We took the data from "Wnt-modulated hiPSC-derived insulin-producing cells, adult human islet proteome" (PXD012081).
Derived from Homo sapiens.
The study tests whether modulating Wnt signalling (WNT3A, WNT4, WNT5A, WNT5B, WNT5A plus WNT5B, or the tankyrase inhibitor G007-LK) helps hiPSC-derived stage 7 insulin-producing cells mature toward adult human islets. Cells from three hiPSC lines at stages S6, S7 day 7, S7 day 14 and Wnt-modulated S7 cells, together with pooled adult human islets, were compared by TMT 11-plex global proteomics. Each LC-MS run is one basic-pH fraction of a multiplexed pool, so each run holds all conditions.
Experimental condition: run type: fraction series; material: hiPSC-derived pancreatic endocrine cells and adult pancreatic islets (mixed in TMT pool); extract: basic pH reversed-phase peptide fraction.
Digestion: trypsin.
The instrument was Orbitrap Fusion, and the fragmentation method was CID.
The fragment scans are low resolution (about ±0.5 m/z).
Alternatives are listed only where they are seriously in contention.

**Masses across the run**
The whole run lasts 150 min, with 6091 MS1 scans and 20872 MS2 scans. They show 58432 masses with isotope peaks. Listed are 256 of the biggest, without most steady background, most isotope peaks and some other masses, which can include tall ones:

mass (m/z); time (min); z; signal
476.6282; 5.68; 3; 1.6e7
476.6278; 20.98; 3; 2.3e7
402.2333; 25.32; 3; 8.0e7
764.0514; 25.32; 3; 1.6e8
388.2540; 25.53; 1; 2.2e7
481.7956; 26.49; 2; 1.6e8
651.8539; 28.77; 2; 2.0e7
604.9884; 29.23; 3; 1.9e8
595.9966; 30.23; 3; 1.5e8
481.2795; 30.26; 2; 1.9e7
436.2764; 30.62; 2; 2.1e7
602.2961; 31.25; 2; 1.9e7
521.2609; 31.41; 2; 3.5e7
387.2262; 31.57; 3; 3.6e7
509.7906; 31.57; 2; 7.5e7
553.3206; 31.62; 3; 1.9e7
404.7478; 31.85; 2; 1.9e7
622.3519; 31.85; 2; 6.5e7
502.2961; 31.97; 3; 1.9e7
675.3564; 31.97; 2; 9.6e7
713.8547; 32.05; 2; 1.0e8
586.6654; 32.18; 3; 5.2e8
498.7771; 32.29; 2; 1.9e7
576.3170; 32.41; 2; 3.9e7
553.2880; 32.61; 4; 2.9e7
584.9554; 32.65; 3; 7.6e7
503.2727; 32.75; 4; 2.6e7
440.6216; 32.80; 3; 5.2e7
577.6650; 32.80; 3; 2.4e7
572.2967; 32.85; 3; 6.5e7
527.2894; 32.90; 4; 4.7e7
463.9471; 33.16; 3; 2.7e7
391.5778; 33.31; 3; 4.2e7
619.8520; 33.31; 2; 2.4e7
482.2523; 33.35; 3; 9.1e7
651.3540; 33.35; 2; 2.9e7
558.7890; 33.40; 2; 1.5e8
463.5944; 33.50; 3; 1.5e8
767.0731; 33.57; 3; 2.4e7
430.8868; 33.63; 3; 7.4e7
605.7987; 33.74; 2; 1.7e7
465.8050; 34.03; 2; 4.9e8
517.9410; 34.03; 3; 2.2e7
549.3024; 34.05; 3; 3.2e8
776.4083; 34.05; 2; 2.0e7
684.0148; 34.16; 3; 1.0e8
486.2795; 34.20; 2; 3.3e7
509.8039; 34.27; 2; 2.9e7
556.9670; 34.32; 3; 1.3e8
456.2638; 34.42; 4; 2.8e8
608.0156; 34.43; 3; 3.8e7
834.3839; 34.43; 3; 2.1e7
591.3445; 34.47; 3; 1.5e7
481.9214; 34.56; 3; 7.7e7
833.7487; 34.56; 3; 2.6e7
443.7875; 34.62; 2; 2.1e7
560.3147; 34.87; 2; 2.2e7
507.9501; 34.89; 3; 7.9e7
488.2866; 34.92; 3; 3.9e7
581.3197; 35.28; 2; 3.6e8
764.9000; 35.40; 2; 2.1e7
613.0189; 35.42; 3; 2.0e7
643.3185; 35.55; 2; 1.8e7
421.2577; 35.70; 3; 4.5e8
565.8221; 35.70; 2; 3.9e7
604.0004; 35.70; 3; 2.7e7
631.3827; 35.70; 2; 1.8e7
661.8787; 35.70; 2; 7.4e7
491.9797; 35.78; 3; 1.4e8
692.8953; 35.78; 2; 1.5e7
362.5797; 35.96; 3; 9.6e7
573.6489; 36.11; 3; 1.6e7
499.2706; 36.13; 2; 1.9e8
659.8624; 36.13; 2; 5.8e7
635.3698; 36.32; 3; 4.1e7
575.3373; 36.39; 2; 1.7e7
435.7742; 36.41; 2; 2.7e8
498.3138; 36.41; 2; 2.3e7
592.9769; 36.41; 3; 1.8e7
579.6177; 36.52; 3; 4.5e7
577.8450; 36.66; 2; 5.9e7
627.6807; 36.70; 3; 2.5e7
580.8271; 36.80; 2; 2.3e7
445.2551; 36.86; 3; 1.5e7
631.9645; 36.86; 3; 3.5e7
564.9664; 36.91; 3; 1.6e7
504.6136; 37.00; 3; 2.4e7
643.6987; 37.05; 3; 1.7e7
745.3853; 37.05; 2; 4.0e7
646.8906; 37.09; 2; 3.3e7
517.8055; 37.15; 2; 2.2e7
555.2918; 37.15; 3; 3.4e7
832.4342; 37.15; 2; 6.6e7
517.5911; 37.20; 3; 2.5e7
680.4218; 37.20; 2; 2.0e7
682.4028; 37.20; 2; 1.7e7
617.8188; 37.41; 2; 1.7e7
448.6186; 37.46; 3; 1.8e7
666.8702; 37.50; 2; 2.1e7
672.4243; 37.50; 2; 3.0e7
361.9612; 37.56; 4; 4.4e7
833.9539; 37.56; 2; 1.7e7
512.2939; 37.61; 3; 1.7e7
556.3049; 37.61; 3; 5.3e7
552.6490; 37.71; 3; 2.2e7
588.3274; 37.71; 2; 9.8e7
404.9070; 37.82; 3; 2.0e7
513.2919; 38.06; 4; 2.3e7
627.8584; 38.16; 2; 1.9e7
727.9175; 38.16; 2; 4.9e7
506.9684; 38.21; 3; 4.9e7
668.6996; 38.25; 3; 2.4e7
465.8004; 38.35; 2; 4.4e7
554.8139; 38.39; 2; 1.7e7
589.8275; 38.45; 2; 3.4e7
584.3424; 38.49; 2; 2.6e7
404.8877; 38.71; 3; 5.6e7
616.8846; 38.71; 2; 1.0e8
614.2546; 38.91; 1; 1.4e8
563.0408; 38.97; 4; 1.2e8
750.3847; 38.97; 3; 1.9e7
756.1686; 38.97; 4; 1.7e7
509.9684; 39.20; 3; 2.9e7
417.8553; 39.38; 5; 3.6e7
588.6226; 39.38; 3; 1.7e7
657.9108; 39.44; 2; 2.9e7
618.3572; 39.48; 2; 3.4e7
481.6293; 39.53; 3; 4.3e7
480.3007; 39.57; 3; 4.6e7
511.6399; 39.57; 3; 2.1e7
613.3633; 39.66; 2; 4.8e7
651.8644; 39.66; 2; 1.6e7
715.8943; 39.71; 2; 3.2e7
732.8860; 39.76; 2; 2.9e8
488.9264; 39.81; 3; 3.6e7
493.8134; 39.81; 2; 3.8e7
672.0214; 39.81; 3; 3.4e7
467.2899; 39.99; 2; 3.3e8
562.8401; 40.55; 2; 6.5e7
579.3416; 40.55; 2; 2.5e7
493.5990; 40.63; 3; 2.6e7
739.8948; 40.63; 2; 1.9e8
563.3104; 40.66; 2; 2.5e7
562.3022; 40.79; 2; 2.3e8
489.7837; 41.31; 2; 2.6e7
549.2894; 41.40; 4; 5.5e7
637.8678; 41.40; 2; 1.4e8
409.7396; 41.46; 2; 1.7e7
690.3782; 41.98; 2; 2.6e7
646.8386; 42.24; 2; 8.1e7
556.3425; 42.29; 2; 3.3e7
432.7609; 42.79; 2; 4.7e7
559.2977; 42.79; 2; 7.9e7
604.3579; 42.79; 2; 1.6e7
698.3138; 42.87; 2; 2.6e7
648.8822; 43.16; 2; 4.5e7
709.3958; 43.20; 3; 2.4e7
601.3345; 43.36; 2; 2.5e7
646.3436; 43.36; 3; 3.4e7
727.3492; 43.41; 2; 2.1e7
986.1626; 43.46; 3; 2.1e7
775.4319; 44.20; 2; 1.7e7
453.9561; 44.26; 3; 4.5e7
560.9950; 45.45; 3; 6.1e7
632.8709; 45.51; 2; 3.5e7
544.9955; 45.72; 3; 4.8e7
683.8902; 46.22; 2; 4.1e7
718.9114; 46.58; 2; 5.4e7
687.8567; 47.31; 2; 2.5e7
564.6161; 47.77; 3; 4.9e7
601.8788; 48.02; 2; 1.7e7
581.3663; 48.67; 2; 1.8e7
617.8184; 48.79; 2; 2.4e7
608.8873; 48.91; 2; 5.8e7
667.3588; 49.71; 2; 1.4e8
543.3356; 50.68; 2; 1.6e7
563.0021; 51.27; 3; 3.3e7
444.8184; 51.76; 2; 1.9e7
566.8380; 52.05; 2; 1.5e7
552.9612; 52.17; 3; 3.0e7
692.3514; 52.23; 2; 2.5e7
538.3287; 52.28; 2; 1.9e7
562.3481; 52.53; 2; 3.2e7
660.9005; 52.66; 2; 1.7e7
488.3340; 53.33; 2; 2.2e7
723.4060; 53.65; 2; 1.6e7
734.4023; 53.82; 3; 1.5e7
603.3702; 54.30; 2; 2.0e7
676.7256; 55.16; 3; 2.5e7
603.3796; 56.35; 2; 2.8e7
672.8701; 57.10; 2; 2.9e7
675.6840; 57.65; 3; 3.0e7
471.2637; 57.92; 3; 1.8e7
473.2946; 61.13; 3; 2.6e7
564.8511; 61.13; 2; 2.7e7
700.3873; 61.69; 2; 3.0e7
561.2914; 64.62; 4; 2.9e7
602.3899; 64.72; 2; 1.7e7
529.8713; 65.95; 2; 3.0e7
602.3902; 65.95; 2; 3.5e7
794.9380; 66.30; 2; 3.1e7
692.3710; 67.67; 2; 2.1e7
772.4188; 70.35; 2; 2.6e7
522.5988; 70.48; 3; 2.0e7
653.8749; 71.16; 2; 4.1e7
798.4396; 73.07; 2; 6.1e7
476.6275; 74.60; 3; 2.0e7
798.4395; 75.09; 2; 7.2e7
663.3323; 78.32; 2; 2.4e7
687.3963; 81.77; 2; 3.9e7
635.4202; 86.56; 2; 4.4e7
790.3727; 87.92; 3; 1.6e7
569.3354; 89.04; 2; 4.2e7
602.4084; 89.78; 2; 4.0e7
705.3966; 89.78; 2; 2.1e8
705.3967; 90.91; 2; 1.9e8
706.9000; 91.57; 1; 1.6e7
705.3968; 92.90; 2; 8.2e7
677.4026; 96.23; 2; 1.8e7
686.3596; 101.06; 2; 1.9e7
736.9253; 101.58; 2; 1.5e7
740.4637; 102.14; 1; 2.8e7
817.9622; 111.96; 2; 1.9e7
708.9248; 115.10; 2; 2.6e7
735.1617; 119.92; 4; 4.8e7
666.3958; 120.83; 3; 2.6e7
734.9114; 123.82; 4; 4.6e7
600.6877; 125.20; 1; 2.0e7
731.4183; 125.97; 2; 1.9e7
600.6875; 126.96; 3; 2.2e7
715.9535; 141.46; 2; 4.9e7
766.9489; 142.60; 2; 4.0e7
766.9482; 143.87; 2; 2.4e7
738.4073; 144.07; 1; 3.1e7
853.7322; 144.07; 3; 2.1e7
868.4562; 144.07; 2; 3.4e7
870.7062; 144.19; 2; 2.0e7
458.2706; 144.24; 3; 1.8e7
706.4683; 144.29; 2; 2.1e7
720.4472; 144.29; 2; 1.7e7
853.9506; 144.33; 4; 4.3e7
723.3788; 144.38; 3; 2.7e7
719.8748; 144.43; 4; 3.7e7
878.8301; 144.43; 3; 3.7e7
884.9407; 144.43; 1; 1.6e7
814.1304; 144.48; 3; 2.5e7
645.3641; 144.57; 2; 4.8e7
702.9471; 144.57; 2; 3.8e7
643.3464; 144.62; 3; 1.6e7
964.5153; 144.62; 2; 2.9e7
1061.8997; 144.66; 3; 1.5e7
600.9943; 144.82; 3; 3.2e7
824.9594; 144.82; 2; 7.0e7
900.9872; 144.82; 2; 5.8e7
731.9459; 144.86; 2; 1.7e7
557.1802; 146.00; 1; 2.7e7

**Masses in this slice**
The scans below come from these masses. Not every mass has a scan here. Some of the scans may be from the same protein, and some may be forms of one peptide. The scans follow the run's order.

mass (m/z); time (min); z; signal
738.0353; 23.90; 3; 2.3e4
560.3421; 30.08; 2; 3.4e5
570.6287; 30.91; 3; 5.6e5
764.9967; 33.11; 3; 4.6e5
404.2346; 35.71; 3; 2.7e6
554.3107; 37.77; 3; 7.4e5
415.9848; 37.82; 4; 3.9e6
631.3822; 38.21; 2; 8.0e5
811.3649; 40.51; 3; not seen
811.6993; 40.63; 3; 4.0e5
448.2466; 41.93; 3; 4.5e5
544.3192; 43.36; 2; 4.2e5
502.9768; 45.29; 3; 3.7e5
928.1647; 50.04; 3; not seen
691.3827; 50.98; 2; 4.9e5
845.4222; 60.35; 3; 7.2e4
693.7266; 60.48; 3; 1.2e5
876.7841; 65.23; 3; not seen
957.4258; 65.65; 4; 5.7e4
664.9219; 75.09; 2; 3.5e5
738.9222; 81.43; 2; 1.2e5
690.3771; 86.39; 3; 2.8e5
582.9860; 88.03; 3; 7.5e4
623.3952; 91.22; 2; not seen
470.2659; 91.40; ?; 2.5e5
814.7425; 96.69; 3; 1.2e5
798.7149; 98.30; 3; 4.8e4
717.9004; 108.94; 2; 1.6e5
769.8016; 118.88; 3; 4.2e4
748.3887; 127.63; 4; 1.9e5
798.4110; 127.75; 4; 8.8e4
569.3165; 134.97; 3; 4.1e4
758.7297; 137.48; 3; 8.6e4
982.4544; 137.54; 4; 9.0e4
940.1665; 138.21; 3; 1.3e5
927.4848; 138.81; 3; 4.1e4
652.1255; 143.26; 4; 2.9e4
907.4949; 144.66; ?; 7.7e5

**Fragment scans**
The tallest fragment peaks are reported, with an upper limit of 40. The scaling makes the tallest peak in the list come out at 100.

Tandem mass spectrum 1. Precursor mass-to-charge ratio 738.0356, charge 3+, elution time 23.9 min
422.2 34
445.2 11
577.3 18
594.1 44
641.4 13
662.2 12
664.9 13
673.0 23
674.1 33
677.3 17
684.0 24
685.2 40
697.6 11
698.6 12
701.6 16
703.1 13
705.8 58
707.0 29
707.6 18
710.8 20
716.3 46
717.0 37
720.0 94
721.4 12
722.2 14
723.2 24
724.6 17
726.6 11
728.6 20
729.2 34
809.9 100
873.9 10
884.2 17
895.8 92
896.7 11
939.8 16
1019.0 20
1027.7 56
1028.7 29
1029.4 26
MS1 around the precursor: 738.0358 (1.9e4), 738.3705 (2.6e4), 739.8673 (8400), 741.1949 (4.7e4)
Explained peaks: 422.2 y(3); 445.2 b(2); 577.3 y(8)(2+) or y(5)-NH3; 594.1 y(5); 641.4 b(4); 685.2 y(10)(2+); 809.9 b(11)(2+); 895.8 b(13)(2+)
Peptide call: (+229.16)-SQPVTTSESK(+229.16)DGDSC(+57.02)R (confidence 0.99)
From: PHD finger protein 3 (PHF3, Q92576)

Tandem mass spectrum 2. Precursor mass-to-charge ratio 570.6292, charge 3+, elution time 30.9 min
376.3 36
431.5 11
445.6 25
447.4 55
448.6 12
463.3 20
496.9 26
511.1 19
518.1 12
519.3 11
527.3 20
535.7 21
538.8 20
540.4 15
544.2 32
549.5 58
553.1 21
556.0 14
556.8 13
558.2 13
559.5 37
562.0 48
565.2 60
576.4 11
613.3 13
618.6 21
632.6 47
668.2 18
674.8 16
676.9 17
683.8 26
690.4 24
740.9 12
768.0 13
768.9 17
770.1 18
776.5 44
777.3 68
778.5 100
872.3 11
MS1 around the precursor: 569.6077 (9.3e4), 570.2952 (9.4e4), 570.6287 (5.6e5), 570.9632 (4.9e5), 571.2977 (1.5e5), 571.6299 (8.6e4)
Explained peaks: 376.3 y(1); 445.6 b(5)(2+); 447.4 y(2); 511.1 b(6)(2+); 576.4 y(3); 613.3 b(3)-NH3; 632.6 b(8)(2+); 683.8 y(9)(2+); 690.4 y(4)
Peptide call: (+229.16)-DREMQMNEAK(+229.16) (confidence 0.99)
From: Autophagy-related protein 16-1 (ATG16L1, Q676U5)

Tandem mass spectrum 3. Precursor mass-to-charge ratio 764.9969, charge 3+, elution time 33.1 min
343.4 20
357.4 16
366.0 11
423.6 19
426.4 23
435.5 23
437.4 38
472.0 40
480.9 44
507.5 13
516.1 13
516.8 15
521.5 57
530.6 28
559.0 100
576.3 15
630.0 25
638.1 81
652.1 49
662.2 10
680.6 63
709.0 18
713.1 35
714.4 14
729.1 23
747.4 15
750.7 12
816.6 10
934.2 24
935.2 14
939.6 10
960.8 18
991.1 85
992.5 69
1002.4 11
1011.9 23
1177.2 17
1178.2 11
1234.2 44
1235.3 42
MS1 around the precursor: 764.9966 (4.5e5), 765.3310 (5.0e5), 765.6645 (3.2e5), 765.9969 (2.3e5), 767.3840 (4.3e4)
Explained peaks: 357.4 b(4)(2+); 437.4 b(5)(2+); 480.9 b(6)(2+); 530.6 b(7)(2+); 559.0 b(8)(2+); 652.1 b(9)(2+); 662.2 y(5); 680.6 b(10)(2+); 709.0 b(11)(2+); 713.1 b(4); 816.6 b(13)(2+); 934.2 y(8); 935.2 y(8) M+1; 939.6 y(16)(2+); 960.8 b(15)(2+); 991.1 y(9); 1002.4 b(16)-H2O(2+); 1177.2 y(10); 1178.2 y(10) M+1; 1234.2 y(11); 1235.3 y(11) M+1
Peptide call: (+229.16)-GEC(+57.02)HC(+57.02)SVGWGGTNC(+57.02)ETPR (confidence 0.99)
From: Teneurin-4 (TENM4, Q6N022)

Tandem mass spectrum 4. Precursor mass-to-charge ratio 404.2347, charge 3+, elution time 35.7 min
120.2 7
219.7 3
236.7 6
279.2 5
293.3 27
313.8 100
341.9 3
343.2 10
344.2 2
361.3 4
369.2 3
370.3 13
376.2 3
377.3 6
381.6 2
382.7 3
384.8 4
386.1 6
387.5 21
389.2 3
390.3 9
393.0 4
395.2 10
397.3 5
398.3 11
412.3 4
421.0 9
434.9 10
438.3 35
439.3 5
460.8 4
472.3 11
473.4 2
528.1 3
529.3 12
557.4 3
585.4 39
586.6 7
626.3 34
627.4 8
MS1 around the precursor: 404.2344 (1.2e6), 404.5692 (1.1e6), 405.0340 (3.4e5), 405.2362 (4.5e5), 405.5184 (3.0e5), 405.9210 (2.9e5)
Explained peaks: 120.2 F immonium; 219.7 b(2)(2+); 236.7 y(4)(2+); 293.3 b(3)(2+); 313.8 y(6)(2+); 341.9 b(4)(2+); 370.3 b(5)(2+); 387.5 y(7)(2+); 398.3 prec-H2O(3+); 438.3 b(2); 439.3 b(2) M+1; 472.3 y(4); 473.4 y(4) M+1; 529.3 y(5); 557.4 a(3); 585.4 b(3); 586.6 b(3) M+1; 626.3 y(6); 627.4 y(6) M+1
Peptide call: (+229.16)-AHFPGPVTR (confidence 0.99)
From: Immunity-related GTPase family Q protein (IRGQ, Q8WZA9)

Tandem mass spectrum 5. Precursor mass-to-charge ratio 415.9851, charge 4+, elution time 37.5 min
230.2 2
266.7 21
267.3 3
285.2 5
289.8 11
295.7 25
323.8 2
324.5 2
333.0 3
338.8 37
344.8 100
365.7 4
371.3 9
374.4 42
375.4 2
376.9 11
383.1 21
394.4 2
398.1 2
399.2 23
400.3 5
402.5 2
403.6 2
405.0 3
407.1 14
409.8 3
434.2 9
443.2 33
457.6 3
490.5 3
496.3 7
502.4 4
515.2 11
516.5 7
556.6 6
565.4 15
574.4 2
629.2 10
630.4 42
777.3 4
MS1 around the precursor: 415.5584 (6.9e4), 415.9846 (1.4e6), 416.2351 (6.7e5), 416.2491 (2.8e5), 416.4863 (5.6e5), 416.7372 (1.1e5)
Explained peaks: 266.7 y(2)(2+); 295.7 y(5)(3+); 323.8 y(3)(2+); 344.8 y(6)(3+); 374.4 y(4)(2+); 383.1 y(7)(3+); 443.2 y(5)(2+); 457.6 b(6)(2+); 515.2 b(3); 565.4 b(8)(2+); 630.4 b(4); 777.3 b(5)
Peptide call: (+229.16)-LGN(+0.98)DFHTNK(+229.16)R (confidence 0.90) or (+229.16)-LGNDFHTN(+0.98)K(+229.16)R (confidence 0.05)
The peaks do not settle the modification site.
From: Small ribosomal subunit protein eS17 (RPS17, P08708)

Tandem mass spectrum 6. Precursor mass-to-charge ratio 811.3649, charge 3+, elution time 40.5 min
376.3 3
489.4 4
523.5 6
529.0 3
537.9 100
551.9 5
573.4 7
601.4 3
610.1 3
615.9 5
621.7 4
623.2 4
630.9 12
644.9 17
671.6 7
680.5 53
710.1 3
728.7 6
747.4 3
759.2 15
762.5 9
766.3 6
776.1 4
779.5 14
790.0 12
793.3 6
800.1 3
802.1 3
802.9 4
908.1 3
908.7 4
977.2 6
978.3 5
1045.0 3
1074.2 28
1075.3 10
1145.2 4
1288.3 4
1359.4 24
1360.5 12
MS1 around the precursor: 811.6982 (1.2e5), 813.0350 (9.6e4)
Explained peaks: 537.9 y(7)(2+); 623.2 b(3)-H2O; 766.3 y(4); 977.2 y(6); 1045.0 y(15)(2+); 1074.2 y(7); 1075.3 y(7) M+1; 1145.2 y(8)
Peptide call: (+229.16)-NC(+57.02)HC(+57.02)ENGWAPPNC(+57.02)ETK(+229.16) (confidence 0.90)
From: Disintegrin and metalloproteinase domain-containing protein 9 (ADAM9, Q13443)

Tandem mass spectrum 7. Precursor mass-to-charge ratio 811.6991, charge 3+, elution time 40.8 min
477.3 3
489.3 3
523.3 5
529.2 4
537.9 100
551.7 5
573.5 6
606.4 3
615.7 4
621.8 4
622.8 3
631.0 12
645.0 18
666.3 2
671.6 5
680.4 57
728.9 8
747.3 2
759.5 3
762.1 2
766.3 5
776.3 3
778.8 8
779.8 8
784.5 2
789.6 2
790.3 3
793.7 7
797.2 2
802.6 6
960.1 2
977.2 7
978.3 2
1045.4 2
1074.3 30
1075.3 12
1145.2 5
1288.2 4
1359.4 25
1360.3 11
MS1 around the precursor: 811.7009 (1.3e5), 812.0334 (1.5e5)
Compared with scan 6, the neutral mass is about 1.00 Da heavier. Shared peaks include scan 6's y(4), y(6), y(7), y(7)(2+) and y(8).
Explained peaks: 537.9 y(7)(2+); 645.0 b(8)(2+); 666.3 y(9)(2+); 680.4 b(9)(2+); 728.9 b(10)(2+); 766.3 y(4); 977.2 y(6); 978.3 y(6) M+1; 1074.3 y(7); 1075.3 y(7) M+1; 1145.2 y(8); 1288.2 b(8); 1359.4 b(9); 1360.3 b(9) M+1
Peptide call: (+229.16)-NC(+57.02)HC(+57.02)EN(+0.98)GWAPPNC(+57.02)ETK(+229.16) (confidence 0.75) or (+229.16)-N(+0.98)C(+57.02)HC(+57.02)ENGWAPPNC(+57.02)ETK(+229.16) (confidence 0.20)
The peaks do not settle the modification site.
From: Disintegrin and metalloproteinase domain-containing protein 9 (ADAM9, Q13443)

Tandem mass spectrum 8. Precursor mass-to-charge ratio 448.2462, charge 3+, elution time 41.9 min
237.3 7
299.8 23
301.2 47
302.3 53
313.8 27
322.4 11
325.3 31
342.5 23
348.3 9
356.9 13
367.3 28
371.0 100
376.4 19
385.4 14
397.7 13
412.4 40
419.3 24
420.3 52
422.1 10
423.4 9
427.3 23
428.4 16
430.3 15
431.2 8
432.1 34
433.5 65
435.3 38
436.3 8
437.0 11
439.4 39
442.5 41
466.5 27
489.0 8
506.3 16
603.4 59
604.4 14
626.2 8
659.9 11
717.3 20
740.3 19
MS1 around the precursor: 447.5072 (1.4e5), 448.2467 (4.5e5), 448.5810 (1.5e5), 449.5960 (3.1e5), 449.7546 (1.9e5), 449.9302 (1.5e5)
Explained peaks: 302.3 y(5)(2+); 313.8 b(3)(2+); 367.3 b(1); 371.0 b(4)(2+); 419.3 b(5)(2+); 435.3 y(3); 436.3 y(3) M+1; 439.4 y(7)(2+); 442.5 prec-H2O(3+); 489.0 y(8)(2+); 506.3 y(4); 603.4 y(5); 604.4 y(5) M+1; 626.2 b(3); 717.3 y(6); 740.3 b(4)
Peptide call: (+229.16)-HVC(+57.02)NPAIFR (confidence 0.99)
From: Ethanolamine kinase 1 (ETNK1, Q9HBU6)

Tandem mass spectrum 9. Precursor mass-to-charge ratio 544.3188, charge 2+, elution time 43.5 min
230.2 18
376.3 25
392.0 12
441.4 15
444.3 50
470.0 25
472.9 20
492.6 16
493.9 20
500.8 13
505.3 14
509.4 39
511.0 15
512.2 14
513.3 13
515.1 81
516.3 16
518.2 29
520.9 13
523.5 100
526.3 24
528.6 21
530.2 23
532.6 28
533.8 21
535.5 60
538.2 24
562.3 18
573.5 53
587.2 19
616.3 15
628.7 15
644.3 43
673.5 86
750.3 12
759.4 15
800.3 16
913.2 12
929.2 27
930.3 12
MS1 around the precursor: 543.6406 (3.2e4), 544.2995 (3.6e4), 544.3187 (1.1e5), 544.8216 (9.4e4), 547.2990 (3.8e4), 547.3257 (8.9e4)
Explained peaks: 444.3 y(4); 515.1 b(3); 535.5 prec-H2O(2+); 573.5 y(5); 644.3 b(4); 759.4 y(7); 800.3 b(6)
Peptide call: (+229.16)-VADEVGLR (confidence 0.99)
From: Cystic fibrosis transmembrane conductance regulator (CFTR, P13569)

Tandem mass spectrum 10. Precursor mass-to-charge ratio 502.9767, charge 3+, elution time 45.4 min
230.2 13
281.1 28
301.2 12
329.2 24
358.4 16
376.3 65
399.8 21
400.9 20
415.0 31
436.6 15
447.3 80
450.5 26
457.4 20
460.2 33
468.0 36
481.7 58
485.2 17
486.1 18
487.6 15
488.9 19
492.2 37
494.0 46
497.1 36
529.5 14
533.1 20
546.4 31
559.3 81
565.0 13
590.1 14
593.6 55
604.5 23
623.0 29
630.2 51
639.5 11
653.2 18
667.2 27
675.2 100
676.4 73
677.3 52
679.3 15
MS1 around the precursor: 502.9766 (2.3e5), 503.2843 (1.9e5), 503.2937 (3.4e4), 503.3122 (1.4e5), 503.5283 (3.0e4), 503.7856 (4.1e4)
Explained peaks: 358.4 b(2)(2+); 415.0 b(3)(2+); 486.1 b(5)(2+); 497.1 prec-H2O(3+); 529.5 b(6)(2+); 565.0 b(7)(2+); 593.6 b(8)(2+); 667.2 b(9)(2+); 679.3 y(7)
Peptide call: (+229.16)-K(+229.16)QLAASAGFR (confidence 0.98)
From: eEF1A lysine and N-terminal methyltransferase (METTL13, Q8N6R0)

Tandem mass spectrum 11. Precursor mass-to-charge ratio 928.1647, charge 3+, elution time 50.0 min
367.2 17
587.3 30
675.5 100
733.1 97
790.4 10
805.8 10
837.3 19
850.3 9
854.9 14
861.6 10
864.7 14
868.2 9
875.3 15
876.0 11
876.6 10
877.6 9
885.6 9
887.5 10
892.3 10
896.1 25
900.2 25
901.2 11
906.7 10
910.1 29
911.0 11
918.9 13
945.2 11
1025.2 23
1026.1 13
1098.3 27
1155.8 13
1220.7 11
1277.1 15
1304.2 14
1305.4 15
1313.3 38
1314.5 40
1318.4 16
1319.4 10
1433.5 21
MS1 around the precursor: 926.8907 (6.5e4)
Explained peaks: 367.2 y(2)(2+); 587.3 b(3); 675.5 y(6)(2+); 733.1 y(2) or y(7)(2+); 790.4 y(8)(2+); 854.9 y(9)(2+); 945.2 b(7); 1025.2 b(15)(2+); 1098.3 y(14)(2+); 1155.8 y(15)(2+); 1220.7 y(16)(2+); 1318.4 b(10); 1319.4 b(10) M+1; 1433.5 b(11)
Peptide call: (+229.16)-IEDVGSDEEDDSGK(+229.16)DK(+229.16)K(+229.16) (confidence 0.99)
From: Heat shock protein HSP 90-beta (HSP90AB1, P08238) (or a close relative)

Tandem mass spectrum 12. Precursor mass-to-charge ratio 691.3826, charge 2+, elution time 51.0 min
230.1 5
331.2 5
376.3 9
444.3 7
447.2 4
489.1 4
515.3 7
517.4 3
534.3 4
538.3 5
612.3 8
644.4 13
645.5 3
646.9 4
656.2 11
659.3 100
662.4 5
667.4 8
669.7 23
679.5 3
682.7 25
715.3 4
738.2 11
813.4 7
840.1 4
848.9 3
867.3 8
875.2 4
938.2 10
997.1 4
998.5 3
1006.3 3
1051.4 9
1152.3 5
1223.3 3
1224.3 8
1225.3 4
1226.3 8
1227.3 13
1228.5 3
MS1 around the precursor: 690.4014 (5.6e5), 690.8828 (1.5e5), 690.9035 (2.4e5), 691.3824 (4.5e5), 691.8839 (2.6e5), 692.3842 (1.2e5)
Explained peaks: 331.2 b(1); 376.3 y(1); 444.3 b(2); 489.1 y(2)-H2O; 515.3 b(3); 644.4 b(4); 645.5 b(4) M+1; 667.4 y(3); 715.3 b(5); 738.2 y(4); 867.3 y(5); 938.2 y(6); 1006.3 b(7); 1051.4 y(7)
Peptide call: (+229.16)-TLAEAC(+57.02)MK(+229.16) (confidence 0.99)
From: Desmocollin-2 (DSC2, Q02487)

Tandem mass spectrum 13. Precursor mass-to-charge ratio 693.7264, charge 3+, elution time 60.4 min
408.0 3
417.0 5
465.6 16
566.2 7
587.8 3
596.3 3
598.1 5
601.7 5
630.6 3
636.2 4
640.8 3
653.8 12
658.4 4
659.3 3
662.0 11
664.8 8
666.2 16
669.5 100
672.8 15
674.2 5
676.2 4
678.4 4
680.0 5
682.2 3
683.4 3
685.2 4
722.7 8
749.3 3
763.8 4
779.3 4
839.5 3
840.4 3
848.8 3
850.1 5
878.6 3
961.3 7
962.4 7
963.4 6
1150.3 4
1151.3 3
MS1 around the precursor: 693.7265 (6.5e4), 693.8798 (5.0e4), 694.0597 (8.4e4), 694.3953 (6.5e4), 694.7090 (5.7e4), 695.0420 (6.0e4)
Explained peaks: 465.6 b(4)(2+); 636.2 y(5); 666.2 b(8)(2+); 669.5 b(2)-NH3; 722.7 b(9)(2+); 878.6 y(7)
Peptide call: (+229.16)-K(+229.16)VQDSNAEILANYR (confidence 0.99)
From: Uveal autoantigen with coiled-coil domains and ankyrin repeats (UACA, Q9BZF9)

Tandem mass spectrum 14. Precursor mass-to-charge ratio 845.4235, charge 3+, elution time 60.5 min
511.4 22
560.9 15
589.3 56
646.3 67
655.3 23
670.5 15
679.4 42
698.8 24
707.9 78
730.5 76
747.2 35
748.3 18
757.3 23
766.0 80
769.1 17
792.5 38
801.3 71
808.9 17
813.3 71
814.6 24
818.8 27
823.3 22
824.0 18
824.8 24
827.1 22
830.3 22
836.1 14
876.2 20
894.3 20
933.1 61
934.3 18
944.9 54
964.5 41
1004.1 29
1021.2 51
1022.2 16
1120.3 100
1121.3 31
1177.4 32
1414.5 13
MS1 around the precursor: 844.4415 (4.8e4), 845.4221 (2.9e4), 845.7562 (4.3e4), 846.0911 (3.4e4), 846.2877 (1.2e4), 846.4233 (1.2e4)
Explained peaks: 511.4 b(9)(2+); 589.3 y(5); 646.3 y(6); 655.3 b(5); 679.4 y(14)(2+); 698.8 y(15)-H2O(2+); 707.9 y(15)(2+); 730.5 b(14)(2+); 747.2 y(7); 748.3 y(7) M+1; 757.3 y(16)(2+); 766.0 b(15)(2+); 792.5 b(16)-H2O(2+); 801.3 b(16)(2+); 830.3 b(17)(2+); 876.2 y(8); 894.3 b(18)(2+) or a(8); 933.1 y(9); 934.3 y(9) M+1; 944.9 b(19)(2+); 964.5 b(20)-H2O(2+); 1004.1 y(10); 1021.2 b(9); 1022.2 b(9) M+1; 1120.3 b(10); 1121.3 b(10) M+1; 1177.4 b(11); 1414.5 y(15)
Peptide call: (+229.16)-TGPP(+15.99)GPP(+15.99)GVVGPQGAAGETGPMGER (confidence 0.35)
From: Collagen alpha-2(XI) chain (COL11A2, P13942), if the peptide is right

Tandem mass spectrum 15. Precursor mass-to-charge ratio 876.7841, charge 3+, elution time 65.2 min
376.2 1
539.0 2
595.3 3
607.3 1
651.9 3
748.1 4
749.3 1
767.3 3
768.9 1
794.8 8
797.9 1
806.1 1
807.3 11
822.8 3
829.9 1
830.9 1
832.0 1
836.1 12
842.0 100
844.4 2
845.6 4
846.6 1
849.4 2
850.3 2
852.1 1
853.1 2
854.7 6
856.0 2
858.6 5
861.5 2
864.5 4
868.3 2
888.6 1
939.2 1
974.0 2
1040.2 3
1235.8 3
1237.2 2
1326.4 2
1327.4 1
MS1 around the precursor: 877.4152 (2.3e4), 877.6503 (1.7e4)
Explained peaks: 595.3 b(9)(2+); 651.9 b(10)(2+); 767.3 y(4); 794.8 b(14)(2+); 836.1 b(15)-H2O(2+); 844.4 b(6)-H2O; 845.6 b(15)(2+); 868.3 y(5); 1040.2 y(7); 1326.4 y(11); 1327.4 y(11) M+1
Peptide call: (+229.16)-ATSRGC(+57.02)ITIIGGGDTATC(+57.02)C(+57.02)AK(+229.16) (confidence 0.90)
From: Phosphoglycerate kinase 1 (PGK1, P00558)

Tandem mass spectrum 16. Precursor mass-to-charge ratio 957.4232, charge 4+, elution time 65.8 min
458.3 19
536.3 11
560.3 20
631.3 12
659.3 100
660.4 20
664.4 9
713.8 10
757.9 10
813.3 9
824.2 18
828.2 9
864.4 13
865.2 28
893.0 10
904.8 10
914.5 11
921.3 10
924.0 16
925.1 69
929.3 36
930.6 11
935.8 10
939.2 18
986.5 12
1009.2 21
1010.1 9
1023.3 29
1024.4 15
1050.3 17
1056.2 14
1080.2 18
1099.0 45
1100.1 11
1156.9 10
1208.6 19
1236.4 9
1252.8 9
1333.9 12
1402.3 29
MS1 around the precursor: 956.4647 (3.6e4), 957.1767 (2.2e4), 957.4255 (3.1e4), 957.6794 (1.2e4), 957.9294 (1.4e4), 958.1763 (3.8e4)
Explained peaks: 536.3 y(2); 659.3 b(4); 660.4 b(4) M+1; 713.8 y(10)(2+); 813.3 b(6); 824.2 y(4); 914.5 y(14)(2+); 986.5 y(16)(2+); 1009.2 y(6); 1010.1 y(6) M+1; 1023.3 b(8); 1024.4 b(8) M+1; 1050.3 y(17)(2+); 1080.2 y(7); 1099.0 y(18)(2+); 1156.9 y(19)(2+); 1236.4 y(20)(2+); 1402.3 y(23)(2+)
Peptide call: (+229.16)-DSQVPGPIGC(+57.02)NC(+57.02)DPQGSVSSQC(+57.02)DAAGQC(+57.02)QC(+57.02)K(+229.16) at M+1 (confidence 0.40) or (+229.16)-DSQVPGPIGC(+57.02)N(+0.98)C(+57.02)DPQGSVSSQC(+57.02)DAAGQC(+57.02)QC(+57.02)K(+229.16) (confidence 0.35)
Either deamidation, or the instrument picked a heavier isotope.
From: Basement membrane-specific heparan sulfate proteoglycan core protein (HSPG2, P98160), if the peptide is right

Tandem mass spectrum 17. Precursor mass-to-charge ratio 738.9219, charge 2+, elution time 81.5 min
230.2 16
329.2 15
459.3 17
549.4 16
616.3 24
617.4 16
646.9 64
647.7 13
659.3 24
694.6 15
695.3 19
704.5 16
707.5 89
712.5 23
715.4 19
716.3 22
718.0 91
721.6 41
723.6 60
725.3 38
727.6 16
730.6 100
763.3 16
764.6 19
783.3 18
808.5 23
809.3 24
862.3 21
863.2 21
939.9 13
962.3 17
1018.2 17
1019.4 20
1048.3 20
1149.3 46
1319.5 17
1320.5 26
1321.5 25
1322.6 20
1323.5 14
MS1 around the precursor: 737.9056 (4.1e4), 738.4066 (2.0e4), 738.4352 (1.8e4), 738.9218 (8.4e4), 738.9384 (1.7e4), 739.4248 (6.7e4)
Explained peaks: 329.2 b(1); 459.3 y(4) or a(3); 616.3 b(4); 715.4 b(5); 862.3 b(6)
Peptide call: (+229.16)-VTGEVFVGAVNR (confidence 0.90)
From: Plexin-A3 (PLXNA3, P51805)

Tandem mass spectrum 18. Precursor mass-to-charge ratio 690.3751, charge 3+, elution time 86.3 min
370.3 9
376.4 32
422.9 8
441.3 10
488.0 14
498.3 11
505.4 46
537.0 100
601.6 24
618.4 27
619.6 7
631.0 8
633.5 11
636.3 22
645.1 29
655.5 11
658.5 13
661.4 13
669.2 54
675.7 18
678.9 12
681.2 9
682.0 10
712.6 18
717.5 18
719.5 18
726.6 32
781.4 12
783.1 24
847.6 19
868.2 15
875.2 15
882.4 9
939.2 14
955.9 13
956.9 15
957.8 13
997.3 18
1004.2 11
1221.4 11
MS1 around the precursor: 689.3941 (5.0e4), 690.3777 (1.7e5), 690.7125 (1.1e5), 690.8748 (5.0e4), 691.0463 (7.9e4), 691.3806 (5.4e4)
Explained peaks: 376.4 y(1); 422.9 b(5)(2+); 505.4 y(2); 537.0 b(7)(2+); 601.6 b(8)(2+); 618.4 y(3); 645.1 b(9)(2+); 669.2 y(9)-H2O(2+); 717.5 b(10)-H2O(2+); 726.6 b(10)(2+); 781.4 y(4); 783.1 b(11)(2+); 847.6 b(12)(2+); 868.2 y(12)-H2O(2+) or y(5)
Peptide call: (+229.16)-SRLEELDESYIEK(+229.16) (confidence 0.99)
From: Exportin-6 (XPO6, Q96QU8)

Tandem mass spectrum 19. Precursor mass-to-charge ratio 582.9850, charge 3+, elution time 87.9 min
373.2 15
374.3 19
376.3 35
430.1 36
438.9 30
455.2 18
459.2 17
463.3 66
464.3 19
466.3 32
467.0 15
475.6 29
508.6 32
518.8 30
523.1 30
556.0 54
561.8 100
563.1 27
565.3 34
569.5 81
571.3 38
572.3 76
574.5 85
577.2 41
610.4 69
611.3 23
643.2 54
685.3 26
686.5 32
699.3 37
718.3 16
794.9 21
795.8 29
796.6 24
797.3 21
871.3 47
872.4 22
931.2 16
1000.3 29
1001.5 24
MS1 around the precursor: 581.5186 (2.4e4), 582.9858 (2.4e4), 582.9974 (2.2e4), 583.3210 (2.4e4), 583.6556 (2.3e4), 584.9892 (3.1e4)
Explained peaks: 430.1 b(2); 459.2 y(3); 466.3 b(7)-H2O(2+); 475.6 b(7)(2+); 572.3 y(4); 577.2 prec-H2O(3+); 685.3 y(5); 699.3 b(5); 718.3 b(11)(2+)
Peptide call: (+229.16)-EAPTAYSLLIM(+15.99)HR (confidence 0.99)
From: Amidophosphoribosyltransferase (PPAT, Q06203)

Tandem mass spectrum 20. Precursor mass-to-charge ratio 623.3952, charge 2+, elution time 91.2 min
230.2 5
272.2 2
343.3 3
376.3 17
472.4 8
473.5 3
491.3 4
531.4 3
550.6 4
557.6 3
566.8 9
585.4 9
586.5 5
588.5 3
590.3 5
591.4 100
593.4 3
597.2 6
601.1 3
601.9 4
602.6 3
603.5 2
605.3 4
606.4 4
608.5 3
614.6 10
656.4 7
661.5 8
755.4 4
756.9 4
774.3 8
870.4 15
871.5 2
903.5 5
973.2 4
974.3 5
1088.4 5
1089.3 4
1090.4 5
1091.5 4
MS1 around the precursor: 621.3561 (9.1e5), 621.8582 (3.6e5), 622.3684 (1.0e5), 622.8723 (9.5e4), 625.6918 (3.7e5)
Explained peaks: 343.3 b(1); 376.3 y(1); 472.4 b(2); 473.5 b(2) M+1; 491.3 y(2); 585.4 b(3); 586.5 b(3) M+1; 590.3 y(3); 614.6 prec-H2O(2+); 656.4 b(4); 661.5 y(4); 755.4 b(5); 774.3 y(5); 870.4 b(6); 871.5 b(6) M+1; 903.5 y(6)
Peptide call: (+229.16)-LELAVDK(+229.16) (confidence 0.99)
From: Pannexin-1 (PANX1, Q96RD7)

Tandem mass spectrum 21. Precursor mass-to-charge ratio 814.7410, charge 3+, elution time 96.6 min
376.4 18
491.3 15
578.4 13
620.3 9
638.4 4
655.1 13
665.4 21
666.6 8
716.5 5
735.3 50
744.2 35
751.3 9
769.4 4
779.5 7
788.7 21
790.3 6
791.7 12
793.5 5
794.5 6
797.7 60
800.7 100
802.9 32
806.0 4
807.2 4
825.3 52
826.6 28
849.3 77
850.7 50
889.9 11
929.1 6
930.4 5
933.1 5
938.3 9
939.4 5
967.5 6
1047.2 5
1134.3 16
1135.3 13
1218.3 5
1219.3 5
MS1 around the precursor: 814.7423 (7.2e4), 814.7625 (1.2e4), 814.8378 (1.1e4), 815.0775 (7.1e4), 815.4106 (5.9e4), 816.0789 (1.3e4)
Explained peaks: 376.4 y(1); 491.3 y(2); 578.4 y(3); 655.1 y(10)(2+); 665.4 y(4); 666.6 y(4) M+1; 744.2 b(12)-H2O(2+); 788.7 y(13)-H2O(2+) or y(13)-NH3(2+); 797.7 y(13)(2+); 800.7 b(13)-H2O(2+); 825.3 y(5); 849.3 b(5); 889.9 b(14)(2+); 933.1 b(15)(2+); 938.3 y(6); 939.4 y(6) M+1; 967.5 b(16)-H2O(2+); 1134.3 b(8); 1135.3 b(8) M+1
Peptide call: (+229.16)-LC(+57.02)C(+57.02)SVPTSPATTIC(+57.02)SSDK(+229.16) (confidence 0.99)

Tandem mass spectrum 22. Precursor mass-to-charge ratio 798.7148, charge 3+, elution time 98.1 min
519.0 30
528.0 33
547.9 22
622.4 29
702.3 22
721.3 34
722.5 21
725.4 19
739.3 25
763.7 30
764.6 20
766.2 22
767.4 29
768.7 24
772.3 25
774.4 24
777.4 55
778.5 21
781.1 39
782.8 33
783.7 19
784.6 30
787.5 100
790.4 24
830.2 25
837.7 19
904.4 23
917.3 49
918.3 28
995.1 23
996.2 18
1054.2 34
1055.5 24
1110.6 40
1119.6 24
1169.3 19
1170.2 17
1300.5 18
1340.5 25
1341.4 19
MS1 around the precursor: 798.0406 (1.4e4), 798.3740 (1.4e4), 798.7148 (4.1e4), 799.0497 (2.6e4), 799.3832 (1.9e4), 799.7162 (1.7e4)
Explained peaks: 528.0 y(8)(2+); 622.4 b(3); 702.3 y(5); 721.3 b(4); 739.3 b(10)(2+); 782.8 b(11)(2+); 830.2 y(6); 837.7 y(13)(2+) or b(12)-H2O(2+); 917.3 y(7); 918.3 y(7) M+1; 995.1 b(6); 996.2 b(6) M+1; 1054.2 y(8) or b(15)(2+); 1110.6 b(16)(2+); 1169.3 y(9); 1170.2 y(9) M+1; 1300.5 y(10); 1340.5 b(9); 1341.4 b(9) M+1
Peptide call: (+229.16)-TYQVC(+57.02)NVMDHSQNNWLR (confidence 0.99)
From: Ephrin type-A receptor 3 (EPHA3, P29320)

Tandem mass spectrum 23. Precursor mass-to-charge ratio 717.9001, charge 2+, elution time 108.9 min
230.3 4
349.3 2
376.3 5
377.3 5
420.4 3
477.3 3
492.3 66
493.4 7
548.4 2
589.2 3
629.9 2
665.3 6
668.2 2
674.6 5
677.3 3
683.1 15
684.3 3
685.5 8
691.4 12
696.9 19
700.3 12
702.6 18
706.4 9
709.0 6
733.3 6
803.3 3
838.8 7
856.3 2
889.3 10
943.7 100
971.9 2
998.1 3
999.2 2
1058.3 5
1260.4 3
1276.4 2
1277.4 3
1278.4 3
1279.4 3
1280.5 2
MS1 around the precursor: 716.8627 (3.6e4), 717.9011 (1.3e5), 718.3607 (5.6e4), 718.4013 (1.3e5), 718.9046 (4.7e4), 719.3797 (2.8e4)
Explained peaks: 349.3 a(1); 420.4 y(3)-NH3; 492.3 b(2); 493.4 b(2) M+1; 548.4 y(4)-NH3; 589.2 b(3); 674.6 a(4); 685.5 b(4)-NH3; 702.6 b(4); 709.0 prec-H2O(2+); 733.3 y(6); 943.7 y(8)
Peptide call: (+229.16)-FDPIPAQYVR (confidence 0.99)
From: Neuropilin-2 (NRP2, O60462)

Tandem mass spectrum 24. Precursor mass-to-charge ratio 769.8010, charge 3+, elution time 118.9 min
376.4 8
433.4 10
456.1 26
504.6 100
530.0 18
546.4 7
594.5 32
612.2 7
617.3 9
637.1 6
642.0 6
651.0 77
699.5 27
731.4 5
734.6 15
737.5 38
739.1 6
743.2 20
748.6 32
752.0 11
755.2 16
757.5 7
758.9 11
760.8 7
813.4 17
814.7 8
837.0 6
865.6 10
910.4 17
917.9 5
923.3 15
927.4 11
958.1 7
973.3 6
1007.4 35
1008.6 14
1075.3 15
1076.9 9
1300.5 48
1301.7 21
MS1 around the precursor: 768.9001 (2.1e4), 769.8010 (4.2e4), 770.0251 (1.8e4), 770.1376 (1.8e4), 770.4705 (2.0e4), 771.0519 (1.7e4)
Explained peaks: 456.1 y(7)(2+); 504.6 y(8)(2+); 530.0 b(5)(2+); 594.5 b(6)(2+); 617.3 y(4); 651.0 b(7)(2+); 699.5 b(8)(2+); 813.4 y(6); 837.0 b(11)-H2O(2+); 910.4 y(7); 1007.4 y(8); 1008.6 y(8) M+1; 1300.5 b(7); 1301.7 b(7) M+1
Peptide call: (+229.16)-K(+229.16)INEDEIPPPVALGK(+229.16) (confidence 0.99)
From: Coiled-coil and C2 domain-containing protein 1B (CC2D1B, Q5T0F9)

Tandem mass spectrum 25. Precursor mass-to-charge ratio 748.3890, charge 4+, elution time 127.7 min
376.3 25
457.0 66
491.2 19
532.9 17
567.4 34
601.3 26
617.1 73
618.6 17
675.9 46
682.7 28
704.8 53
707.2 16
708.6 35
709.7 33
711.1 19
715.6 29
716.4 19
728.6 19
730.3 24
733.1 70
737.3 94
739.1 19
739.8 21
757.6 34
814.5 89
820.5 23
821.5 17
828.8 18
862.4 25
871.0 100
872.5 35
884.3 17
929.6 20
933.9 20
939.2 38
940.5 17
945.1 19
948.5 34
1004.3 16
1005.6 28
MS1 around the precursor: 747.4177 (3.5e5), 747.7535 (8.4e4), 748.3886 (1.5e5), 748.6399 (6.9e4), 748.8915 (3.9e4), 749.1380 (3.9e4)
Explained peaks: 376.3 y(1); 491.2 b(2); 601.3 b(3)-H2O; 617.1 b(9)-H2O(2+); 618.6 y(6)(2+); 675.9 y(7)(2+); 682.7 b(10)(2+); 715.6 y(2)-H2O; 739.8 b(11)(2+); 757.6 y(8)(2+); 814.5 y(9)(2+); 871.0 y(10)(2+)
Peptide call: (+229.16)-NFQC(+57.02)VDASVLNYDC(+57.02)DVQK(+229.16)K(+229.16) (confidence 0.99)
From: Disintegrin and metalloproteinase domain-containing protein 9 (ADAM9, Q13443)

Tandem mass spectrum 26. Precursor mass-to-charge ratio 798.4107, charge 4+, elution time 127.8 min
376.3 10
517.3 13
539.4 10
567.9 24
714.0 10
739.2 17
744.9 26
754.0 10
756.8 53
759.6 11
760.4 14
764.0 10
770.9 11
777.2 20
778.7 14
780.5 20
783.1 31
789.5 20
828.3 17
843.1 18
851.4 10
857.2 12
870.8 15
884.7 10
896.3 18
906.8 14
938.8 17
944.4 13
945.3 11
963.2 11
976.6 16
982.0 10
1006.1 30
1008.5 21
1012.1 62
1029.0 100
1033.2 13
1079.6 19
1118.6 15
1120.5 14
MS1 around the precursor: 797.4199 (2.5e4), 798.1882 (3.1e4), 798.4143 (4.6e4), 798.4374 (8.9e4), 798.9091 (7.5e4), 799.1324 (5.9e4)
Explained peaks: 517.3 b(6)(2+); 754.0 b(10)(2+); 783.1 y(4) or b(4); 843.1 y(10)(2+); 884.7 b(18)(3+); 896.3 b(5); 1012.1 y(6); 1029.0 y(13)(2+); 1033.2 b(6); 1079.6 y(14)(2+)
Peptide call: (+229.16)-DYFQIHTPC(+57.02)DEEGK(+229.16)TQIMYK(+229.16) (confidence 0.99)
From: Endosome/lysosome-associated apoptosis and autophagy regulator family member 2 (ELAPOR2, A8MWY0)

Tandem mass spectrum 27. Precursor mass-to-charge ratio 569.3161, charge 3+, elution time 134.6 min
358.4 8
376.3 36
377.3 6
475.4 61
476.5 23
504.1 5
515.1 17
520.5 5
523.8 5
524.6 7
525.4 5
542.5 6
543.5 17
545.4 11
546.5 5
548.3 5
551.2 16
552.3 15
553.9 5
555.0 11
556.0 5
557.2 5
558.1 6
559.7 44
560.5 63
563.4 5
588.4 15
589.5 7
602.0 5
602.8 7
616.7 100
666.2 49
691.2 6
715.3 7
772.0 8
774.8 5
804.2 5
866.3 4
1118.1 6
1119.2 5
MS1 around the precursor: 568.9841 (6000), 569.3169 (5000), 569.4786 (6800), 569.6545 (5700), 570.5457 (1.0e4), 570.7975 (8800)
Explained peaks: 358.4 y(1)-H2O; 376.3 y(1); 377.3 y(1) M+1; 475.4 y(2); 476.5 y(2) M+1; 515.1 b(6)-H2O(2+); 551.2 b(7)-H2O(2+) or b(7)-NH3(2+); 559.7 b(7)(2+); 563.4 prec-H2O(3+); 588.4 y(3); 589.5 y(3) M+1; 616.7 b(8)(2+); 666.2 b(9)(2+); 691.2 b(3); 804.2 b(4)
Peptide call: (+229.16)-C(+57.02)DWIDQAIVK(+229.16) (confidence 0.99)
From: Dystonin (DST, Q03001)

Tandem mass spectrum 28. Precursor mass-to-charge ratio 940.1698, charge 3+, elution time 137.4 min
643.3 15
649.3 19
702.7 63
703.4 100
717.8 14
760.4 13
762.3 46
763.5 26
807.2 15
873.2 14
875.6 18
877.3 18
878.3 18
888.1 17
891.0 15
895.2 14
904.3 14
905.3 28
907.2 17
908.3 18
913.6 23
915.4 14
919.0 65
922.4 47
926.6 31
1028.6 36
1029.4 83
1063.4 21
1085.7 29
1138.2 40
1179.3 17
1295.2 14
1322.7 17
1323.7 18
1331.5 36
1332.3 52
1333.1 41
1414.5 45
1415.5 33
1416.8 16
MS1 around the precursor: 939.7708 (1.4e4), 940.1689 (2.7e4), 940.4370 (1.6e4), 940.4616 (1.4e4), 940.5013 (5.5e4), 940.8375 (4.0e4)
Explained peaks: 649.3 y(3); 760.4 y(9)(2+); 762.3 y(4); 763.5 y(4) M+1; 807.2 b(5); 875.6 y(11)(2+); 877.3 y(5); 878.3 a(6); 915.4 b(12)(2+); 1029.4 b(14)(2+); 1063.4 y(14)(2+); 1085.7 b(15)(2+); 1414.5 b(10); 1415.5 b(10) M+1
Peptide call: (+229.16)-GYNENVYTEDGK(+229.16)LDIWSK(+229.16) (confidence 0.99)
From: Mediator of RNA polymerase II transcription subunit 27 (MED27, Q6P2C8)

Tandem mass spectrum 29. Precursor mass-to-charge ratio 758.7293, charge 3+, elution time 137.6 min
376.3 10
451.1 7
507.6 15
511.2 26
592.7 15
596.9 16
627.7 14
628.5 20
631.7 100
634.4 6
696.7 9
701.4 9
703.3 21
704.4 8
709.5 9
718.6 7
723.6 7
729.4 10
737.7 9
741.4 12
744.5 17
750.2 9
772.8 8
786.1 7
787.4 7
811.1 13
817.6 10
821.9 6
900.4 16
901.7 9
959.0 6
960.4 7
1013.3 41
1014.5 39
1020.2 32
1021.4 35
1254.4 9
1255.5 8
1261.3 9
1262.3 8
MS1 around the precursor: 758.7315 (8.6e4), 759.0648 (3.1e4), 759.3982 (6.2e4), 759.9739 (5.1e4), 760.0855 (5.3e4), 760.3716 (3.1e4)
Explained peaks: 592.7 b(11)(2+); 627.7 b(12)(2+); 631.7 y(13)(2+); 703.3 y(7); 704.4 y(7) M+1; 786.1 b(15)(2+); 900.4 b(8); 1013.3 b(9); 1020.2 y(10); 1254.4 b(12); 1255.5 b(12) M+1; 1261.3 y(13); 1262.3 y(13) M+1
Peptide call: (+229.16)-VGVSGDVGLP(+15.99)GAP(+15.99)GFP(+15.99)GVAGMR (confidence 0.35)
From: Collagen alpha-6(IV) chain (COL4A6, Q14031), if the peptide is right

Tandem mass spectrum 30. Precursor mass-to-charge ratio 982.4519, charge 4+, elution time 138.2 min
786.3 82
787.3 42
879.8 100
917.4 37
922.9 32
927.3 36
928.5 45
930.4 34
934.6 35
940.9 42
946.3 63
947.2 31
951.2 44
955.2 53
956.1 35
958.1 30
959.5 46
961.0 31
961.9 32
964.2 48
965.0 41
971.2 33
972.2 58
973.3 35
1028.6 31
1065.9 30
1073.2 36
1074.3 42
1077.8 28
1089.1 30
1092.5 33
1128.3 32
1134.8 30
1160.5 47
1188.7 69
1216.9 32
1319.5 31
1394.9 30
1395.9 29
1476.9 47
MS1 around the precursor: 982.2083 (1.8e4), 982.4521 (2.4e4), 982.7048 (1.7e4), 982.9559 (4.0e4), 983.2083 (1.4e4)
Explained peaks: 955.2 b(15)(2+); 1074.3 b(7) or y(16)(2+); 1089.1 y(9); 1160.5 y(10); 1188.7 y(19)(2+); 1319.5 b(19)(2+)
Peptide call: (+229.16)-DN(+0.98)LTLWTSDM(+15.99)QGDGEEQNK(+229.16)EALQDVEDENQ (confidence 0.25) or (+229.16)-DNLTLWTSDM(+15.99)QGDGEEQNK(+229.16)EALQDVEDENQ at M+1 (confidence 0.10) or (+229.16)-DNLTLWTSDM(+15.99)QGDGEEQN(+0.98)K(+229.16)EALQDVEDENQ (confidence 0.10) or (+229.16)-DNLTLWTSDM(+15.99)Q(+0.98)GDGEEQNK(+229.16)EALQDVEDENQ (confidence 0.05)
From: 14-3-3 protein epsilon (YWHAE, P62258), if the peptide is right

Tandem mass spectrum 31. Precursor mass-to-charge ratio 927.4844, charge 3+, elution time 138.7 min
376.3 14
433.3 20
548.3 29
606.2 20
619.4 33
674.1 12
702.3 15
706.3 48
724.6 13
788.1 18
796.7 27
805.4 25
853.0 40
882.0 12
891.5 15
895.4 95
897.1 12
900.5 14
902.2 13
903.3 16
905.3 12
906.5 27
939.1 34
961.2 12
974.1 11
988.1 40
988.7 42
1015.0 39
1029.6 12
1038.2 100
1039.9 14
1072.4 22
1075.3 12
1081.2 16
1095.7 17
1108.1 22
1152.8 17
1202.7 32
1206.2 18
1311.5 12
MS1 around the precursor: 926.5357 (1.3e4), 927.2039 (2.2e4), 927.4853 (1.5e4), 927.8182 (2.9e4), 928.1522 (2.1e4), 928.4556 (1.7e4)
Explained peaks: 376.3 y(1); 433.3 y(2); 548.3 y(3); 606.2 b(5)-H2O; 619.4 y(4); 706.3 y(5); 788.1 y(14)(2+); 805.4 y(6); 939.1 b(15)(2+); 988.7 b(16)(2+); 1015.0 y(16)(2+); 1038.2 b(17)(2+); 1108.1 b(19)-H2O(2+)
Peptide call: (+42.01)-M(+15.99)DFTAQPK(+229.16)PATALC(+57.02)GVVSADGK(+229.16) (confidence 0.90)
From: Sister chromatid cohesion protein PDS5 homolog A (PDS5A, Q29RF7)

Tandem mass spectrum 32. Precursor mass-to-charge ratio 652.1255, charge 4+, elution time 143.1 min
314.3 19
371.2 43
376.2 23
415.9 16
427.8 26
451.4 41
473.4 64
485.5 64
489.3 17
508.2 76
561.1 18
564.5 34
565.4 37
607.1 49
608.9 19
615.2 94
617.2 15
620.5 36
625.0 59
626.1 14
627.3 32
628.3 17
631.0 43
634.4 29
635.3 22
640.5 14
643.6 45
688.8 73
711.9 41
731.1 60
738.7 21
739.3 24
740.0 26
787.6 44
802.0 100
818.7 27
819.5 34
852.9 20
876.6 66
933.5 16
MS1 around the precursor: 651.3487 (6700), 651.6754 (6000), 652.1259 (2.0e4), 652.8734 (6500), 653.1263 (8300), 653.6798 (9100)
Explained peaks: 314.3 b(3)(2+); 371.2 b(4)(2+); 376.2 y(1); 415.9 y(3)(2+); 427.8 b(5)(2+); 473.4 y(2); 485.5 b(6)(2+); 565.4 b(7)(2+); 627.3 b(3); 688.8 y(8)(2+); 711.9 b(14)(3+); 739.3 y(9)(2+); 740.0 b(10)(2+); 852.9 b(12)(2+); 876.6 y(11)(2+); 933.5 y(12)(2+)
Peptide call: (+229.16)-YPHNLDC(+57.02)TFTILAK(+229.16)PK(+229.16) (confidence 0.99)
From: Neuropilin-2 (NRP2, O60462)

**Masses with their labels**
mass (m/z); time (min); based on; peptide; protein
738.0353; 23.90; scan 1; (+229.16)-SQPVTTSESK(+229.16)DGDSC(+57.02)R; PHF3
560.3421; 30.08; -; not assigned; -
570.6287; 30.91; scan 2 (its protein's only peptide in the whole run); (+229.16)-DREMQMNEAK(+229.16); ATG16L1 (rests on one peptide)
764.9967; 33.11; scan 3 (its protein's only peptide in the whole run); (+229.16)-GEC(+57.02)HC(+57.02)SVGWGGTNC(+57.02)ETPR; TENM4 (rests on one peptide)
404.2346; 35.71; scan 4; (+229.16)-AHFPGPVTR; IRGQ
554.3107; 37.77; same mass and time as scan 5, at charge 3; (+229.16)-LGN(+0.98)DFHTNK(+229.16)R (site uncertain); RPS17
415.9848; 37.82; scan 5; (+229.16)-LGN(+0.98)DFHTNK(+229.16)R (site uncertain); RPS17
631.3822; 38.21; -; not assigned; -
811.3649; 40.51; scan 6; (+229.16)-NC(+57.02)HC(+57.02)ENGWAPPNC(+57.02)ETK(+229.16); ADAM9
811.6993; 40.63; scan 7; (+229.16)-NC(+57.02)HC(+57.02)EN(+0.98)GWAPPNC(+57.02)ETK(+229.16) (site uncertain); ADAM9
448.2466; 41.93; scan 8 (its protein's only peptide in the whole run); (+229.16)-HVC(+57.02)NPAIFR; ETNK1 (rests on one peptide)
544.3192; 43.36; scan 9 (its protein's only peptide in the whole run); (+229.16)-VADEVGLR; CFTR (rests on one peptide)
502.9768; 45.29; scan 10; (+229.16)-K(+229.16)QLAASAGFR; METTL13
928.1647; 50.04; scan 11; (+229.16)-IEDVGSDEEDDSGK(+229.16)DK(+229.16)K(+229.16); HSP90AB1 (or a close relative)
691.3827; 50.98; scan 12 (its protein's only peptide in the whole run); (+229.16)-TLAEAC(+57.02)MK(+229.16); DSC2 (rests on one peptide)
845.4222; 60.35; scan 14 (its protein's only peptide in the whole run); (+229.16)-TGPP(+15.99)GPP(+15.99)GVVGPQGAAGETGPMGER (only a guess); COL11A2, if the peptide is right (rests on one peptide)
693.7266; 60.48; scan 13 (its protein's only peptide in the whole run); (+229.16)-K(+229.16)VQDSNAEILANYR; UACA (rests on one peptide)
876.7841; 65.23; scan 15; (+229.16)-ATSRGC(+57.02)ITIIGGGDTATC(+57.02)C(+57.02)AK(+229.16); PGK1
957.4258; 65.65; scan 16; (+229.16)-DSQVPGPIGC(+57.02)NC(+57.02)DPQGSVSSQC(+57.02)DAAGQC(+57.02)QC(+57.02)K(+229.16) at M+1 (only a guess); HSPG2, if the peptide is right
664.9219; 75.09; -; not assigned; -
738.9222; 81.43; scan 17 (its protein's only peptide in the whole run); (+229.16)-VTGEVFVGAVNR; PLXNA3 (rests on one peptide)
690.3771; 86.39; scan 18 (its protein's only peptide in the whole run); (+229.16)-SRLEELDESYIEK(+229.16); XPO6 (rests on one peptide)
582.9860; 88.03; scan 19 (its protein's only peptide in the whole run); (+229.16)-EAPTAYSLLIM(+15.99)HR; PPAT (rests on one peptide)
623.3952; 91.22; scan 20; (+229.16)-LELAVDK(+229.16); PANX1
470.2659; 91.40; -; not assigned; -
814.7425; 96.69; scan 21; (+229.16)-LC(+57.02)C(+57.02)SVPTSPATTIC(+57.02)SSDK(+229.16); -
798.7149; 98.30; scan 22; (+229.16)-TYQVC(+57.02)NVMDHSQNNWLR; EPHA3
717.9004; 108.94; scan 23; (+229.16)-FDPIPAQYVR; NRP2
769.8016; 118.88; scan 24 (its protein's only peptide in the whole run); (+229.16)-K(+229.16)INEDEIPPPVALGK(+229.16); CC2D1B (rests on one peptide)
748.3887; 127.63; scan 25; (+229.16)-NFQC(+57.02)VDASVLNYDC(+57.02)DVQK(+229.16)K(+229.16); ADAM9
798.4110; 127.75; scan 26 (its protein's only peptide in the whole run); (+229.16)-DYFQIHTPC(+57.02)DEEGK(+229.16)TQIMYK(+229.16); ELAPOR2 (rests on one peptide)
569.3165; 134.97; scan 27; (+229.16)-C(+57.02)DWIDQAIVK(+229.16); DST
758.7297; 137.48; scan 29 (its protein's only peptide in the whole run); (+229.16)-VGVSGDVGLP(+15.99)GAP(+15.99)GFP(+15.99)GVAGMR (only a guess); COL4A6, if the peptide is right (rests on one peptide)
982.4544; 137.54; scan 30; (+229.16)-DN(+0.98)LTLWTSDM(+15.99)QGDGEEQNK(+229.16)EALQDVEDENQ (only a guess); YWHAE, if the peptide is right
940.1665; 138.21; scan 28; (+229.16)-GYNENVYTEDGK(+229.16)LDIWSK(+229.16); MED27
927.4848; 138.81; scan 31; (+42.01)-M(+15.99)DFTAQPK(+229.16)PATALC(+57.02)GVVSADGK(+229.16); PDS5A
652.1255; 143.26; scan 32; (+229.16)-YPHNLDC(+57.02)TFTILAK(+229.16)PK(+229.16); NRP2
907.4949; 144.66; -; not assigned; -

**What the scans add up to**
- Scans 6, 7 and 25: 2 peptides of Disintegrin and metalloproteinase domain-containing protein 9 (ADAM9, Q13443). These scans cover residues 631-649 and 661-676 of its 819 residues.
- Scans 23 and 32: 2 peptides of Neuropilin-2 (NRP2, O60462). These scans cover residues 169-184 and 563-572 of its 931 residues.